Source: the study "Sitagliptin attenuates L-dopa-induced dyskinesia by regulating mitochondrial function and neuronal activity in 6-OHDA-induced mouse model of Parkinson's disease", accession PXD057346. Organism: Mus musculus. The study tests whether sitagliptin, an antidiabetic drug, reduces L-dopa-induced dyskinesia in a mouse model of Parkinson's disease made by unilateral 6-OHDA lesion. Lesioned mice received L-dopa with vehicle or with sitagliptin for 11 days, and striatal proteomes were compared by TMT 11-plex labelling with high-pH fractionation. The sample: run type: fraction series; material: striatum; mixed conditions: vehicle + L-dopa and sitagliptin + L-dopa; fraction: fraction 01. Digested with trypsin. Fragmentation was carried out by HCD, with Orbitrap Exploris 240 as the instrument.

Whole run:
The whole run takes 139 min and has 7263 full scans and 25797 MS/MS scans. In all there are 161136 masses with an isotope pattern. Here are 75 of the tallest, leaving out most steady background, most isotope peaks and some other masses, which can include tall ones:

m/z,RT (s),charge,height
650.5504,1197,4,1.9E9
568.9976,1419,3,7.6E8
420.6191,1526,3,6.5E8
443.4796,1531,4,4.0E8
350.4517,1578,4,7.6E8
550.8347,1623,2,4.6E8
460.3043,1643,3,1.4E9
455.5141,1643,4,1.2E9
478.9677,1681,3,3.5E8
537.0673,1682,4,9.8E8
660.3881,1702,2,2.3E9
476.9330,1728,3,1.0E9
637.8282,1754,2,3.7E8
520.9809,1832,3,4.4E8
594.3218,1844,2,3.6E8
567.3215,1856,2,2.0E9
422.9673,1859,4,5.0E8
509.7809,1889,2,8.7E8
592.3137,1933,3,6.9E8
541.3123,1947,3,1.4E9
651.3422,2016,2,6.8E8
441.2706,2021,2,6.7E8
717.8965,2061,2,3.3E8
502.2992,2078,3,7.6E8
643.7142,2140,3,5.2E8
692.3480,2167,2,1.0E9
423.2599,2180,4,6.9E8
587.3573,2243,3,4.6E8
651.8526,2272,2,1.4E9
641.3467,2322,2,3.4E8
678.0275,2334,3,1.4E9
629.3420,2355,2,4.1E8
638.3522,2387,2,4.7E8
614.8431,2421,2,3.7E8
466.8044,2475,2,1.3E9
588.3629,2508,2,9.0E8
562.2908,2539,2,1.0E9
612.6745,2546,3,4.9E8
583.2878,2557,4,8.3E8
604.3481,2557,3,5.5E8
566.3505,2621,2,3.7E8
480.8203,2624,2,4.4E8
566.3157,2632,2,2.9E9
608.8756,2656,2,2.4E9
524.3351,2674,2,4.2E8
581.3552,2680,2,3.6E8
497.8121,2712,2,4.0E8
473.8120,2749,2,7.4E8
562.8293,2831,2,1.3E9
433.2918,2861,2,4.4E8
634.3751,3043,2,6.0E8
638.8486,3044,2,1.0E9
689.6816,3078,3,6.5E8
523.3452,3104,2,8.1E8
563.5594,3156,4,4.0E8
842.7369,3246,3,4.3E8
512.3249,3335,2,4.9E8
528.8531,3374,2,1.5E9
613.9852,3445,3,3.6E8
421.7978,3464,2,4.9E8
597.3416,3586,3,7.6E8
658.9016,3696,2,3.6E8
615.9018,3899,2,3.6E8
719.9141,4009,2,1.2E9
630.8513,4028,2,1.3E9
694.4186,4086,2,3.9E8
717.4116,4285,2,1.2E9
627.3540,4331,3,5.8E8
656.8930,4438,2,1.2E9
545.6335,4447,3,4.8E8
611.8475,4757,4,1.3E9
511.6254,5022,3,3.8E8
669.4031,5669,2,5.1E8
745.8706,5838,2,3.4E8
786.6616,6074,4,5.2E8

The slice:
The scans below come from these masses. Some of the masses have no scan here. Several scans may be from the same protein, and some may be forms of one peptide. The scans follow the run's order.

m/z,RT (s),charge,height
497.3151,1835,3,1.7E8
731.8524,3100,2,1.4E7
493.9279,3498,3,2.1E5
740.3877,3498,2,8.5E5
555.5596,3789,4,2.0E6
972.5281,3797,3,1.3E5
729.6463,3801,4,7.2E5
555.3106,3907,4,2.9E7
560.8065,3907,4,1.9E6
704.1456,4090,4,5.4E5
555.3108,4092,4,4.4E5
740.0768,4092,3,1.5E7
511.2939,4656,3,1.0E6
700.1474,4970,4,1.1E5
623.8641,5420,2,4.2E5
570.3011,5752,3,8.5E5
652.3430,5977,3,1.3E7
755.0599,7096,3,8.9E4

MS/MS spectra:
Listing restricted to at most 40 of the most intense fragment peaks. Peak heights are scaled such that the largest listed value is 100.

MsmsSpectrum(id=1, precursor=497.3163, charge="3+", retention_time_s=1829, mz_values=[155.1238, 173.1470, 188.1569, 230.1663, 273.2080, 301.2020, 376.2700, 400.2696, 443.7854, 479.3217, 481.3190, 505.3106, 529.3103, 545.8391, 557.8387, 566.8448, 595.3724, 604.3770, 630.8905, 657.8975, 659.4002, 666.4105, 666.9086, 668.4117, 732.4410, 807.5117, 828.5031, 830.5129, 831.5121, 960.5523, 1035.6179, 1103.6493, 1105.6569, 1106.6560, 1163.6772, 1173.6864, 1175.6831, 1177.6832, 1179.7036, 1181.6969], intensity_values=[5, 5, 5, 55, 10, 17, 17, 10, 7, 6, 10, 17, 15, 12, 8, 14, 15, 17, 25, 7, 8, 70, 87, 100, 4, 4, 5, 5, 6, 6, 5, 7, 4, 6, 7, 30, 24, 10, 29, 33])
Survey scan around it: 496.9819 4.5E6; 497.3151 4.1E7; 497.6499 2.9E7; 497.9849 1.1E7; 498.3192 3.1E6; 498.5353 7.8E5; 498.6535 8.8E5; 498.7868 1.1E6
Peaks accounted for: 376.2700 y1+, 505.3106 y2+, 604.3770 y3+, 481.3190 y4++, 545.8391 y5++, 595.3724 y6++, 301.2020 b1+, 400.2696 b2+, 529.3103 b3+, 443.7854 b4++, 557.8387 b6++, 273.2080 a1+, 230.1663 cleaved tag
Top hit: [+229.1629]-AVEK[+229.1629]VEK[+229.1629]
Match confidence: 0.99
Source protein: Succinate-semialdehyde dehydrogenase, mitochondrial (Aldh5a1, Q8BWF0)

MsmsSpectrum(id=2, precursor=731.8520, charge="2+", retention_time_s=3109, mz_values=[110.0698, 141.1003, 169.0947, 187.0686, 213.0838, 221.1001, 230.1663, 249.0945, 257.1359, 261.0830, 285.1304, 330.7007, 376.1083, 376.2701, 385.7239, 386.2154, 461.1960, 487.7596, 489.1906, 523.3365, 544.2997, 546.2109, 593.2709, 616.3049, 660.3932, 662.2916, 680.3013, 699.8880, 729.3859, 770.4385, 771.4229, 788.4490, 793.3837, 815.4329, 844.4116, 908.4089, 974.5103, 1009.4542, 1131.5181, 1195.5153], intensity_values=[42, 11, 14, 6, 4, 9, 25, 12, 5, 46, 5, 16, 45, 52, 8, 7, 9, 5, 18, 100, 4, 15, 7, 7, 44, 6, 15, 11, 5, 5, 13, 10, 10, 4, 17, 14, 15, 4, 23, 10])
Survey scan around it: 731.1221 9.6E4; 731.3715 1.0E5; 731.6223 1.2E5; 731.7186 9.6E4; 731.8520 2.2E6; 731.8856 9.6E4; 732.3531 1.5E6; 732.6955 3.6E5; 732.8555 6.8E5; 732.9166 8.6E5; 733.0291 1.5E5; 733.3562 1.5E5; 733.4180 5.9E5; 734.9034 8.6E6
Peaks accounted for: none
Top hit: none found

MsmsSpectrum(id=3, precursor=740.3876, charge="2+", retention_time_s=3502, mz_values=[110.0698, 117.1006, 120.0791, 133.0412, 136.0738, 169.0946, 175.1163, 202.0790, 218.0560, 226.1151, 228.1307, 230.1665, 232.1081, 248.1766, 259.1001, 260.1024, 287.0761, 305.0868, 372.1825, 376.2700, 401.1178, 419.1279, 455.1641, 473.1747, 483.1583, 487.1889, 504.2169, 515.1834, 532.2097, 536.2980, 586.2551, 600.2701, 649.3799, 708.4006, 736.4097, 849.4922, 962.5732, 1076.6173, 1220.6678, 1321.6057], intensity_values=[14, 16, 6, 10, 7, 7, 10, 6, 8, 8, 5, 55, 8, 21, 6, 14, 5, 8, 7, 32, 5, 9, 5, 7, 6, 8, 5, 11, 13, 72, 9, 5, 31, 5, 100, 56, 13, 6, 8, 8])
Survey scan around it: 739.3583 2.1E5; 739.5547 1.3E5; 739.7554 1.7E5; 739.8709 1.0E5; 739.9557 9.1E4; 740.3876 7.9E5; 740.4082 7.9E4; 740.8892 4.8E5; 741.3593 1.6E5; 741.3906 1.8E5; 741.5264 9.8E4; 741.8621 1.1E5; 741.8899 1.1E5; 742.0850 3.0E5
Peaks accounted for: 376.2700 y1+, 536.2980 y2+, 649.3799 y3+, 736.4097 y4+, 849.4922 y5+, 962.5732 y6+, 1076.6173 y7+, 1220.6678 y9+, 260.1024 b2+, 232.1081 a2+, 202.0790 internal SN, 218.0560 internal C[+57.0215]G, 228.1307 internal NL, 259.1001 internal GSN, 287.0761 internal C[+57.0215]GS-H2O, 305.0868 internal C[+57.0215]GS, 372.1825 internal GSNL, 419.1279 internal C[+57.0215]GSN, 133.0412 immonium C(cam), 230.1665 cleaved tag
Top hit: VC[+57.0215]GSNLLSIC[+57.0215]K[+229.1629]
Match confidence: 0.99
Source protein: Myelin proteolipid protein (Plp1, P60202)

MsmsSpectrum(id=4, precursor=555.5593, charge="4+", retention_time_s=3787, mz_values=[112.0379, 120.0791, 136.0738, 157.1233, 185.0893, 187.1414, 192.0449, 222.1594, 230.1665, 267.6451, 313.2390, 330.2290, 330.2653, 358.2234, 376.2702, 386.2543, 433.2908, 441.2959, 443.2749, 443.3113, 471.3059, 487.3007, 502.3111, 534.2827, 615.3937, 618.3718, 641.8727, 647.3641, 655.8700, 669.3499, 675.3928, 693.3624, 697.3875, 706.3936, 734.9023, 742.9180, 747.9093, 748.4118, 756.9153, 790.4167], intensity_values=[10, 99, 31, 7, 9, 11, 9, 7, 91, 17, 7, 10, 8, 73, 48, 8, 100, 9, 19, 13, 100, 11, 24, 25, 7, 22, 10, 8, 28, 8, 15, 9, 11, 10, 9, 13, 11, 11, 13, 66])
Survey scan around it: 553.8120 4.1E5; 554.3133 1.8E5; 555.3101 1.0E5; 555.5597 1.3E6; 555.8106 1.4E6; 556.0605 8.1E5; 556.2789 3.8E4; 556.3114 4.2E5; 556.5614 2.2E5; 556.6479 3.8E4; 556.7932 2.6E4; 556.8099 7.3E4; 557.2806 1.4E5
Peaks accounted for: 376.2702 y1+, 433.2908 y2+, 358.2234 b1+, 471.3059 b2+, 618.3718 b3+, 675.3928 b4+, 790.4167 b5+, 655.8700 b7++, 706.3936 b8++, 756.9153 b9++, 697.3875 b8-H2O++, 747.9093 b9-H2O++, 330.2290 a1+, 443.3113 a2+, 693.3624 internal GDYK[+229.1629], 120.0791 immonium F, 136.0738 immonium Y, 230.1665 cleaved tag, 748.4118 b9-H2O++ iso1
Top hit: [+229.1629]-QIFGDYK[+229.1629]TTIC[+57.0215]GK[+229.1629] picked at isotope +1
Match confidence: 0.99
Source protein: Myelin proteolipid protein (Plp1, P60202)

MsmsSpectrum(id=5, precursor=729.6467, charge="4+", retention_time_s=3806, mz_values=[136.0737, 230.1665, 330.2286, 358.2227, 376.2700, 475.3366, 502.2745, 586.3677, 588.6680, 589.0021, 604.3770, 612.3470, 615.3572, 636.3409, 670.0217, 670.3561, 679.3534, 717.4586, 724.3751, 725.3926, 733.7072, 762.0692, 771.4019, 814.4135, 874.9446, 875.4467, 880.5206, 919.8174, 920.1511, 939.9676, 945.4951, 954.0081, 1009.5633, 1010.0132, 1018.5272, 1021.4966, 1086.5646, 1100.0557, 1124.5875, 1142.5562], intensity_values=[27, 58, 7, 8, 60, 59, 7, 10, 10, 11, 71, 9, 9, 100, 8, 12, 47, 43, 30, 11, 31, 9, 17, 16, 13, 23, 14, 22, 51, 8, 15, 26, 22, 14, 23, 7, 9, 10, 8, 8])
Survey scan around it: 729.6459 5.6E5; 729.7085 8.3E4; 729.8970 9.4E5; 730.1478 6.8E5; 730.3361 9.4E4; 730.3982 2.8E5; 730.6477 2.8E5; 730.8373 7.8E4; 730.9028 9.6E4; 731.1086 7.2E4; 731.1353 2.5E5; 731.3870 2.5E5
Peaks accounted for: 376.2700 y1+, 475.3366 y2+, 604.3770 y3+, 717.4586 y4+, 880.5206 y5+, 1009.5633 y6+, 1124.5875 y7+, 358.2227 b1+, 502.2745 b3+, 615.3572 b4+, 954.0081 b14++, 636.3409 b14+++, 1018.5272 b15++, 679.3534 b15+++, 1100.0557 b16++, 733.7072 b16+++, 771.4019 b17+++, 814.4135 b18+++, 586.3677 y3-H2O+, 945.4951 b14-NH3++, 1010.0132 b15-NH3++, 330.2286 a1+, 725.3926 precursor-NH3++++, 136.0737 immonium Y, 230.1665 cleaved tag
Top hit: [+229.1629]-QSGLGREGSK[+229.1629]YGIDEYLEVK[+229.1629]
Match confidence: 0.99
Source protein: Succinate-semialdehyde dehydrogenase, mitochondrial (Aldh5a1, Q8BWF0)

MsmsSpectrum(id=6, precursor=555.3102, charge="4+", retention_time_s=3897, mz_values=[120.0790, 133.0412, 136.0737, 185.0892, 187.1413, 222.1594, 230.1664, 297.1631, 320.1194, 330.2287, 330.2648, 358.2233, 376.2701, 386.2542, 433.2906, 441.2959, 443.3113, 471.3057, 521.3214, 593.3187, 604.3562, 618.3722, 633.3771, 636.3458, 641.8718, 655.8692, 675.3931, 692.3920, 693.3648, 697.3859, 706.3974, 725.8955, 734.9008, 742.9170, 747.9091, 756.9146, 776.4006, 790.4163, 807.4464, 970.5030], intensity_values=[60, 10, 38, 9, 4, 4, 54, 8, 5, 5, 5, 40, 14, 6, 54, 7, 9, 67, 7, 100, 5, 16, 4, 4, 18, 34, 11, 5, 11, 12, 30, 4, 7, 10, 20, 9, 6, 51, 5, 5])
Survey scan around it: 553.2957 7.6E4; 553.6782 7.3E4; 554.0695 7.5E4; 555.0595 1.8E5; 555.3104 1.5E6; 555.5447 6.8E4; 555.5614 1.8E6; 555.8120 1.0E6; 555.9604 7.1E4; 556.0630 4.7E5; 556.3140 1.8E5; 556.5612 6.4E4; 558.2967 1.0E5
Peaks accounted for: 376.2701 y1+, 433.2906 y2+, 593.3187 y3+, 297.1631 y3++, 807.4464 y5+, 633.3771 y7++, 358.2233 b1+, 471.3057 b2+, 618.3722 b3+, 675.3931 b4+, 790.4163 b5+, 655.8692 b7++, 706.3974 b8++, 756.9146 b9++, 697.3859 b8-H2O++, 747.9091 b9-H2O++, 330.2287 a1+, 443.3113 a2+, 320.1194 internal FGD, 521.3214 internal YK[+229.1629], 636.3458 internal DYK[+229.1629], 693.3648 internal GDYK[+229.1629], 120.0790 immonium F, 133.0412 immonium C(cam), 136.0737 immonium Y, 230.1664 cleaved tag
Top hit: [+229.1629]-QIFGDYK[+229.1629]TTIC[+57.0215]GK[+229.1629]
Match confidence: 0.99
Source protein: Myelin proteolipid protein (Plp1, P60202)

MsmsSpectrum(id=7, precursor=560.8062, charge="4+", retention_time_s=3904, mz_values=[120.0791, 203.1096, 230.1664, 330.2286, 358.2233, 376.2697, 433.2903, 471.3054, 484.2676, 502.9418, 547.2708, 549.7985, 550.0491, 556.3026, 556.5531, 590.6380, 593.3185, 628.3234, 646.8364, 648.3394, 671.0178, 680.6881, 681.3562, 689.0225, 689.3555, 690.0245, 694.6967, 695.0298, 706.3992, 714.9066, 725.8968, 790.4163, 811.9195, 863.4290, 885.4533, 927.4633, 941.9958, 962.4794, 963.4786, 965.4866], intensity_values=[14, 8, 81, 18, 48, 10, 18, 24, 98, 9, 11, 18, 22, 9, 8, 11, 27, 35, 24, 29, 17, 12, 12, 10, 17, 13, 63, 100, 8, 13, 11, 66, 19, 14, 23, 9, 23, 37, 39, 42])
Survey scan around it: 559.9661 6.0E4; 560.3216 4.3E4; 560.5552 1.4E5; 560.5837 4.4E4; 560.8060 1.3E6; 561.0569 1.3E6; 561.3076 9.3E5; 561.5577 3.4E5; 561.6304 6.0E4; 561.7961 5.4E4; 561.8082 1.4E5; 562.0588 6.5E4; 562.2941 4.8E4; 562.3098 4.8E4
Peaks accounted for: none
Top hit: unidentified

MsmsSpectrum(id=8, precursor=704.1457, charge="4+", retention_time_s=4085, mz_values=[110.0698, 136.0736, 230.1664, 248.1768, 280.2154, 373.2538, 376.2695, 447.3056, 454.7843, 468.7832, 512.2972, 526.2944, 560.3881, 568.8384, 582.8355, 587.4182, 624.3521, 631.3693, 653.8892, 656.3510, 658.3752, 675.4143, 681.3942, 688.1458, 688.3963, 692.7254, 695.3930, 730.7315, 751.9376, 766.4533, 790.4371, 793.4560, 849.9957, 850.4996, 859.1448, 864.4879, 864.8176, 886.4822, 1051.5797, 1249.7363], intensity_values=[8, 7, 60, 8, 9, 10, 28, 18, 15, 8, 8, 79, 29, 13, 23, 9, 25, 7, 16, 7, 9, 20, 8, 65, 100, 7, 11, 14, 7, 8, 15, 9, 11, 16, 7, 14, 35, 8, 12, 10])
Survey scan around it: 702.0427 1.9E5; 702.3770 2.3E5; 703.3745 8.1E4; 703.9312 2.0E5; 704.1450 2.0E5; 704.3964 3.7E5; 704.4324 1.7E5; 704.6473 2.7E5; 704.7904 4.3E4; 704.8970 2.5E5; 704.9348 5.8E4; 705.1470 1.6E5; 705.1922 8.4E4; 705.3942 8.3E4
Peaks accounted for: 376.2695 y1+, 447.3056 y2+, 560.3881 y3+, 675.4143 y4+, 790.4371 y5+, 631.3693 y7++, 695.3930 y8++, 751.9376 y9++, 587.4182 b1+, 468.7832 b3++, 1051.5797 b4+, 526.2944 b4++, 582.8355 b5++, 656.3510 b6++, 688.1458 precursor-CH4SO++++, 136.0736 immonium Y, 230.1664 cleaved tag, 688.3963 precursor-CH4SO++++ iso1
Top hit: [+229.1629]-K[+229.1629]WYDLM[+15.9949]IQNK[+229.1629]DDLAK[+229.1629]
Match confidence: 0.99
Source protein: Succinate-semialdehyde dehydrogenase, mitochondrial (Aldh5a1, Q8BWF0)

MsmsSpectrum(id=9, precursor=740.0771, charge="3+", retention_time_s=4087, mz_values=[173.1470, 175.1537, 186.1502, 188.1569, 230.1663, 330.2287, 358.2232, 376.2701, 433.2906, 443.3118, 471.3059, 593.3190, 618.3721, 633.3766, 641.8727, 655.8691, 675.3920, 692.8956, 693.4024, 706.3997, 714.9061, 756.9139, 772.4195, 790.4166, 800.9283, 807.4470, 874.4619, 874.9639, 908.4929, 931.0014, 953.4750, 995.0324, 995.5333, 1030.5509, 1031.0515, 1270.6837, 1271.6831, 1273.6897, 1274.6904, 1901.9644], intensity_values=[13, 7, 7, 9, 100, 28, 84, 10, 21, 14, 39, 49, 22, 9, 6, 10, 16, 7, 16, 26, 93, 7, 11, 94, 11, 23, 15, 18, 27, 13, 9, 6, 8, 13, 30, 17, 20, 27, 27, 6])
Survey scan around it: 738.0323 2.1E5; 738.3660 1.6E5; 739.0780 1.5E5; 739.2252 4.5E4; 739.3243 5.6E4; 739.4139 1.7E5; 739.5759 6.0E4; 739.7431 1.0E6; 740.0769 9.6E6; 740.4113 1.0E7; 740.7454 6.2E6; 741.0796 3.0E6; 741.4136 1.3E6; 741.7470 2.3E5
The same neutral mass as scan 6, in a different charge state, but 3 min later. Shared peaks include that scan's b5+, b7++, b9++, y1+, y2+, y3+, y5+ and y7++.
Peaks accounted for: 376.2701 y1+, 433.2906 y2+, 593.3190 y3+, 706.3997 y4+, 807.4470 y5+, 908.4929 y6+, 633.3766 y7++, 714.9061 y8++, 772.4195 y9++, 800.9283 y10++, 874.4619 y11++, 931.0014 y12++, 358.2232 b1+, 471.3059 b2+, 618.3721 b3+, 675.3920 b4+, 790.4166 b5+, 953.4750 b6+, 655.8691 b7++, 756.9139 b9++, 330.2287 a1+, 443.3118 a2+, 230.1663 cleaved tag, 874.9639 y11++ iso1
Top hit: [+229.1629]-QIFGDYK[+229.1629]TTIC[+57.0215]GK[+229.1629]
Match confidence: 0.99
Source protein: Myelin proteolipid protein (Plp1, P60202)

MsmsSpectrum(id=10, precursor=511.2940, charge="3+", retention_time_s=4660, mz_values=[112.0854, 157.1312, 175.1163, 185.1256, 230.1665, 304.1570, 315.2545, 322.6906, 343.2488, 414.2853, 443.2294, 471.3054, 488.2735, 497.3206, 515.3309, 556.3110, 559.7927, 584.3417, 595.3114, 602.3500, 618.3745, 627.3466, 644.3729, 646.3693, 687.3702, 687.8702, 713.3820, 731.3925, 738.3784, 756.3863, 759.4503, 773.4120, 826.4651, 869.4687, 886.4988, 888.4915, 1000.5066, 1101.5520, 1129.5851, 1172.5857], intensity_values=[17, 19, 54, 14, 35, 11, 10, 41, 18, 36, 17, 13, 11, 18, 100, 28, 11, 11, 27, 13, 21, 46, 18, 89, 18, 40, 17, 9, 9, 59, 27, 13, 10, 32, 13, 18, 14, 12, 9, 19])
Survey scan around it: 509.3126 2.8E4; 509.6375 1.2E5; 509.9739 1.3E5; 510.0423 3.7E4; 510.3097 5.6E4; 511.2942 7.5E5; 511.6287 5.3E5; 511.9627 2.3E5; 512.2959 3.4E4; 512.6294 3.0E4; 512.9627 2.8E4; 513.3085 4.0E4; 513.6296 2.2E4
Peaks accounted for: 175.1163 y1+, 304.1570 y2+, 644.3729 y5+, 322.6906 y5++, 773.4120 y6+, 886.4988 y7+, 559.7927 y9++, 595.3114 y10++, 343.2488 b1+, 414.2853 b2+, 515.3309 b3+, 646.3693 b4+, 759.4503 b5+, 888.4915 b6+, 443.2294 y3-NH3+, 556.3110 y4-NH3+, 627.3466 y5-NH3+, 756.3863 y6-NH3+, 869.4687 y7-NH3+, 1000.5066 y8-NH3+, 1101.5520 y9-NH3+, 1172.5857 y10-NH3+, 497.3206 b3-H2O+, 315.2545 a1+, 618.3745 a4+, 157.1312 internal AL-CO, 185.1256 internal AL, 112.0854 immonium R-NH3, 230.1665 cleaved tag
Top hit: [+229.1629]-LATMLEALRER
Match confidence: 0.99
Source protein: Caveolae-associated protein 3 (Cavin3, Q91VJ2)

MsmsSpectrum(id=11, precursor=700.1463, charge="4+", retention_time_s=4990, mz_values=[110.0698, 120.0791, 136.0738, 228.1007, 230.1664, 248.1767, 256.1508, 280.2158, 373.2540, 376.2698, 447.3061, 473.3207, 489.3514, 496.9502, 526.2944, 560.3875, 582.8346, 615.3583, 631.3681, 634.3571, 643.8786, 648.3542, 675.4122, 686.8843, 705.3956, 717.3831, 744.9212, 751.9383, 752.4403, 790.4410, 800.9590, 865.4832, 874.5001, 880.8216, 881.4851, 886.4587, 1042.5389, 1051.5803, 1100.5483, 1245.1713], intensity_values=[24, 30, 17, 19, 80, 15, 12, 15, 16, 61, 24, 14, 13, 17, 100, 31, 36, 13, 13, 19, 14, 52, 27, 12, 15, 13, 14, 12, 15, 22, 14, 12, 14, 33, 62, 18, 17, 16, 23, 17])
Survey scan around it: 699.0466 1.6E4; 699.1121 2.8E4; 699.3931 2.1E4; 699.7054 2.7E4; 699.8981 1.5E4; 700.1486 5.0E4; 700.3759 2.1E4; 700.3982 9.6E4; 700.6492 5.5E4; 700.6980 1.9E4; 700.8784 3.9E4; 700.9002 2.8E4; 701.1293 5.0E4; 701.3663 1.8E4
Compared with scan 8, the neutral mass is about 16.00 Da lighter. Recurring here: scan 8's b5++, y1+, y2+, y3+, y4+, y5+, y7++ and y9++. Moved by the same mass, divided by the ion's charge: that scan's b6++ to 648.3542.
Peaks accounted for: 376.2698 y1+, 447.3061 y2+, 560.3875 y3+, 675.4122 y4+, 790.4410 y5+, 631.3681 y7++, 751.9383 y9++, 1051.5803 b4+, 526.2944 b4++, 582.8346 b5++, 648.3542 b6++, 686.8843 y8-NH3++, 865.4832 y11-NH3++, 136.0738 immonium Y, 230.1664 cleaved tag, 752.4403 y9++ iso1
Top hit: [+229.1629]-K[+229.1629]WYDLMIQNK[+229.1629]DDLAK[+229.1629]
Match confidence: 0.99
Source protein: Succinate-semialdehyde dehydrogenase, mitochondrial (Aldh5a1, Q8BWF0)

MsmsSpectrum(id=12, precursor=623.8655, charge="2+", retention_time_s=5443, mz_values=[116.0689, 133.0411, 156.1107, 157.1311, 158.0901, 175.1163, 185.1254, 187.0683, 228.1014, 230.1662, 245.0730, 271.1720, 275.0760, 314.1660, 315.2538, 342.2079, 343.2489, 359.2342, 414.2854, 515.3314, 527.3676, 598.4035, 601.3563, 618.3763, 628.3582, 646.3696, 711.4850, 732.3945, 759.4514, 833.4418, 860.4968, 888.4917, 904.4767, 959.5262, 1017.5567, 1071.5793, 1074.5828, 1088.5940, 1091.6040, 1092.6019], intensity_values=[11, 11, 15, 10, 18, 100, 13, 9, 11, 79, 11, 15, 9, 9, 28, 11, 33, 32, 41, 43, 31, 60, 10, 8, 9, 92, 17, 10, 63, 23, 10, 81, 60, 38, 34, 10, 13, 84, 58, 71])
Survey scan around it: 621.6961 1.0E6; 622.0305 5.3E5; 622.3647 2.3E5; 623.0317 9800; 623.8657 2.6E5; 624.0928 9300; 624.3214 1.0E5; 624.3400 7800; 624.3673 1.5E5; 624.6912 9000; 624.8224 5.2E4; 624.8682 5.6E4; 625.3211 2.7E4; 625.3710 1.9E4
Compared with scan 10, this peptide measures about 285.14 Da lighter. Shared peaks include that scan's b1+, b2+, b3+, b4+, b5+, b6+ and y1+. Moved by the same mass: that scan's y5+ to 359.2342 (y3+ here), y7+ to 601.3563 (y5+ here).
Peaks accounted for: 175.1163 y1+, 359.2342 y3+, 601.3563 y5+, 732.3945 y6+, 833.4418 y7+, 904.4767 y8+, 343.2489 b1+, 414.2854 b2+, 515.3314 b3+, 646.3696 b4+, 759.4514 b5+, 888.4917 b6+, 959.5262 b7+, 158.0901 y1-NH3+, 271.1720 y2-NH3+, 342.2079 y3-NH3+, 628.3582 b4-H2O+, 315.2538 a1+, 618.3763 a4+, 860.4968 a6+, 157.1311 internal AL-CO, 185.1254 internal AL, 314.1660 internal LEA, 230.1662 cleaved tag
Top hit: [+229.1629]-LATMLEALR
Match confidence: 0.99
Source protein: Caveolae-associated protein 3 (Cavin3, Q91VJ2)

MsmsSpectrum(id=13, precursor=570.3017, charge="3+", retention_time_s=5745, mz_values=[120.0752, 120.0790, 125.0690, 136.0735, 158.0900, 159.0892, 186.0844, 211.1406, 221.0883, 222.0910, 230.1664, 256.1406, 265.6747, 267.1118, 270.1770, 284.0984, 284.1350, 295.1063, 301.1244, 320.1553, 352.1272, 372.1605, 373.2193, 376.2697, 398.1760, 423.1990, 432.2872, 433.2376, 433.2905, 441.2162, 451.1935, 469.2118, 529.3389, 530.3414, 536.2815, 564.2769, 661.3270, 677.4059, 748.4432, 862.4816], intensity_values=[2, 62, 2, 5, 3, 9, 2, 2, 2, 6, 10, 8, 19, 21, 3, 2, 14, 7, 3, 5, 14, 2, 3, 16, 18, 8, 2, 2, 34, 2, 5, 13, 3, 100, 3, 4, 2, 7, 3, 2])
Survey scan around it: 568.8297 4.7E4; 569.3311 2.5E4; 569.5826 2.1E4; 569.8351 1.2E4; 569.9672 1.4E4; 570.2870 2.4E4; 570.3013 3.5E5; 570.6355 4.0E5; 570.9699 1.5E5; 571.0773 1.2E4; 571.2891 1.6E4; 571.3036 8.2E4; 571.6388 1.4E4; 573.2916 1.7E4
Peaks accounted for: 376.2697 y1+, 433.2905 y2+, 530.3414 y3+, 265.6747 y3++, 677.4059 y4+, 748.4432 y5+, 862.4816 y6+, 295.1063 b2+, 352.1272 b3+, 451.1935 b4+, 564.2769 b5+, 661.3270 b6+, 267.1118 a2+, 423.1990 a4+, 536.2815 a5+, 158.0900 internal NA-CO, 186.0844 internal NA, 211.1406 internal LP, 221.0883 internal YG, 256.1406 internal PW-CO, 270.1770 internal GVL, 284.1350 internal PW, 301.1244 internal WN, 320.1553 internal YGV, 372.1605 internal WNA, 398.1760 internal PWN, 433.2376 internal YGVL, 469.2118 internal PWNA, 120.0790 immonium F, 136.0735 immonium Y, 159.0892 immonium W, 230.1664 cleaved tag
Top hit: MYGVLPWNAFPGK[+229.1629]
Match confidence: 0.99
Source protein: Myelin proteolipid protein (Plp1, P60202)

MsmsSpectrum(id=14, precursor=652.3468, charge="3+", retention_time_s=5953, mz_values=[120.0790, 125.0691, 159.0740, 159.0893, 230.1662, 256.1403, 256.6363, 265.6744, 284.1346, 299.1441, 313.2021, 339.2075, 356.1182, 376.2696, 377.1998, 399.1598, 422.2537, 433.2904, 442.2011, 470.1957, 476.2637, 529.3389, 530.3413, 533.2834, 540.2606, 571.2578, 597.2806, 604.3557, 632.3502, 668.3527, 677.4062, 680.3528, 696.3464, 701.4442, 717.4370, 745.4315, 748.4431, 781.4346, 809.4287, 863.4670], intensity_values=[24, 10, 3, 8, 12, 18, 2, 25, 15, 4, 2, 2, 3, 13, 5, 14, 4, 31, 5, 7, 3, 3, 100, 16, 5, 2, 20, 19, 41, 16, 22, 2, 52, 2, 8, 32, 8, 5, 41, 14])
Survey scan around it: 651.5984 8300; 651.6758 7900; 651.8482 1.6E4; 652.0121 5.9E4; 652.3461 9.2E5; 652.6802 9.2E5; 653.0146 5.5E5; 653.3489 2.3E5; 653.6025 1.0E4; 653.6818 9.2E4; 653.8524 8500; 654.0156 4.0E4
Relative to scan 13, this peptide measures about 246.14 Da heavier. The peaks in common include scan 13's y1+, y2+, y3+, y3++, y4+ and y5+.
Peaks accounted for: 376.2696 y1+, 433.2904 y2+, 530.3413 y3+, 265.6744 y3++, 677.4062 y4+, 339.2075 y4++, 748.4431 y5+, 863.4670 y6+, 377.1998 b1+, 540.2606 b2+, 597.2806 b3+, 696.3464 b4+, 809.4287 b5+, 476.2637 b2-CH4SO+, 533.2834 b3-CH4SO+, 632.3502 b4-CH4SO+, 745.4315 b5-CH4SO+, 668.3527 a4+, 781.4346 a5+, 256.1403 internal PW-CO, 284.1346 internal PW, 399.1598 internal PWN[+0.9840], 470.1957 internal PWN[+0.9840]A, 120.0790 immonium F, 159.0893 immonium W, 230.1662 cleaved tag
Top hit: [+229.1629]-M[+15.9949]YGVLPWN[+0.9840]AFPGK[+229.1629]
Match confidence: 0.99
Source protein: Myelin proteolipid protein (Plp1, P60202)

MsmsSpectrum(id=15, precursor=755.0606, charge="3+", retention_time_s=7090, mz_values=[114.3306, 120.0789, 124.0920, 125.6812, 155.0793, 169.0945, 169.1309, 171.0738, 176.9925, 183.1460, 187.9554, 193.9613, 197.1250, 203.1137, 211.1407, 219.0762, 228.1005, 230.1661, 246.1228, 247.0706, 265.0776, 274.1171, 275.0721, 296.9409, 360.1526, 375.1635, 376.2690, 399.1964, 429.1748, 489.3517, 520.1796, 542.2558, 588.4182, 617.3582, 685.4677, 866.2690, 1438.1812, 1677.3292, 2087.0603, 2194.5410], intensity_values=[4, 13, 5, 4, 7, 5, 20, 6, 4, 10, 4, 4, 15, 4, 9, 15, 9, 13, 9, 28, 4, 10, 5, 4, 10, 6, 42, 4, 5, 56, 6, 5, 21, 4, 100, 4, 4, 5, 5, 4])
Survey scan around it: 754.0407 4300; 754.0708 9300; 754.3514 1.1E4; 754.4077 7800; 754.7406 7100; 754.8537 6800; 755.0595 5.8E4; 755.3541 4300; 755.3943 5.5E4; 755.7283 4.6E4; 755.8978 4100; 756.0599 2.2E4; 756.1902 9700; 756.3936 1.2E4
Peaks accounted for: 376.2690 y1+, 489.3517 y2+, 588.4182 y3+, 685.4677 y4+, 247.0706 b2+, 360.1526 b3+, 520.1796 b4+, 219.0762 a2+, 155.0793 internal GP, 169.0945 internal AP, 169.1309 internal PV-CO, 183.1460 internal PL-CO, 197.1250 internal PV, 211.1407 internal PL, 246.1228 internal LC[+57.0215]-CO, 274.1171 internal LC[+57.0215], 375.1635 internal C[+57.0215]IT, 120.0789 immonium F, 230.1661 cleaved tag
Top hit: DMLC[+57.0215]ITEETFGPLAPVIK[+229.1629]
Match confidence: 0.90
Source protein: Succinate-semialdehyde dehydrogenase, mitochondrial (Aldh5a1, Q8BWF0)

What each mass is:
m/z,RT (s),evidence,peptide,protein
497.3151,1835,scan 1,[+229.1629]-AVEK[+229.1629]VEK[+229.1629],Aldh5a1
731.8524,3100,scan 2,unassigned,-
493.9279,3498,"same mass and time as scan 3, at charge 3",VC[+57.0215]GSNLLSIC[+57.0215]K[+229.1629],Plp1
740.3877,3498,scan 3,VC[+57.0215]GSNLLSIC[+57.0215]K[+229.1629],Plp1
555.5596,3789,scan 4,[+229.1629]-QIFGDYK[+229.1629]TTIC[+57.0215]GK[+229.1629] picked at isotope +1,Plp1
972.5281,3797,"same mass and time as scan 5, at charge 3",[+229.1629]-QSGLGREGSK[+229.1629]YGIDEYLEVK[+229.1629],Aldh5a1
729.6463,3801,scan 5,[+229.1629]-QSGLGREGSK[+229.1629]YGIDEYLEVK[+229.1629],Aldh5a1
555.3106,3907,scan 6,[+229.1629]-QIFGDYK[+229.1629]TTIC[+57.0215]GK[+229.1629],Plp1
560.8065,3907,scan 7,unassigned,-
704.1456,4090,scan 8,[+229.1629]-K[+229.1629]WYDLM[+15.9949]IQNK[+229.1629]DDLAK[+229.1629],Aldh5a1
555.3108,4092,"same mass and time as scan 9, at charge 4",[+229.1629]-QIFGDYK[+229.1629]TTIC[+57.0215]GK[+229.1629],Plp1
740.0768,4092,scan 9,[+229.1629]-QIFGDYK[+229.1629]TTIC[+57.0215]GK[+229.1629],Plp1
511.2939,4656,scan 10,[+229.1629]-LATMLEALRER,Cavin3
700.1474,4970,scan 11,[+229.1629]-K[+229.1629]WYDLMIQNK[+229.1629]DDLAK[+229.1629],Aldh5a1
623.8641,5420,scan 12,[+229.1629]-LATMLEALR,Cavin3
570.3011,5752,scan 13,MYGVLPWNAFPGK[+229.1629],Plp1
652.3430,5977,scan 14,[+229.1629]-M[+15.9949]YGVLPWN[+0.9840]AFPGK[+229.1629],Plp1
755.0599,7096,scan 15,DMLC[+57.0215]ITEETFGPLAPVIK[+229.1629],Aldh5a1

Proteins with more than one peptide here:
- Scans 1, 5, 8, 11 and 15: 4 peptides of Succinate-semialdehyde dehydrogenase, mitochondrial (Aldh5a1, Q8BWF0). These scans cover residues 114-128, 376-382, 419-436 and 497-516 of its 523 residues.
- Scans 3, 4, 6, 9, 13 and 14: 3 peptides of Myelin proteolipid protein (Plp1, P60202). These scans cover residues 99-111 and 206-229 of its 277 residues.
- Scans 10 and 12: 2 peptides of Caveolae-associated protein 3 (Cavin3, Q91VJ2). These scans cover residues 32-42 of its 260 residues.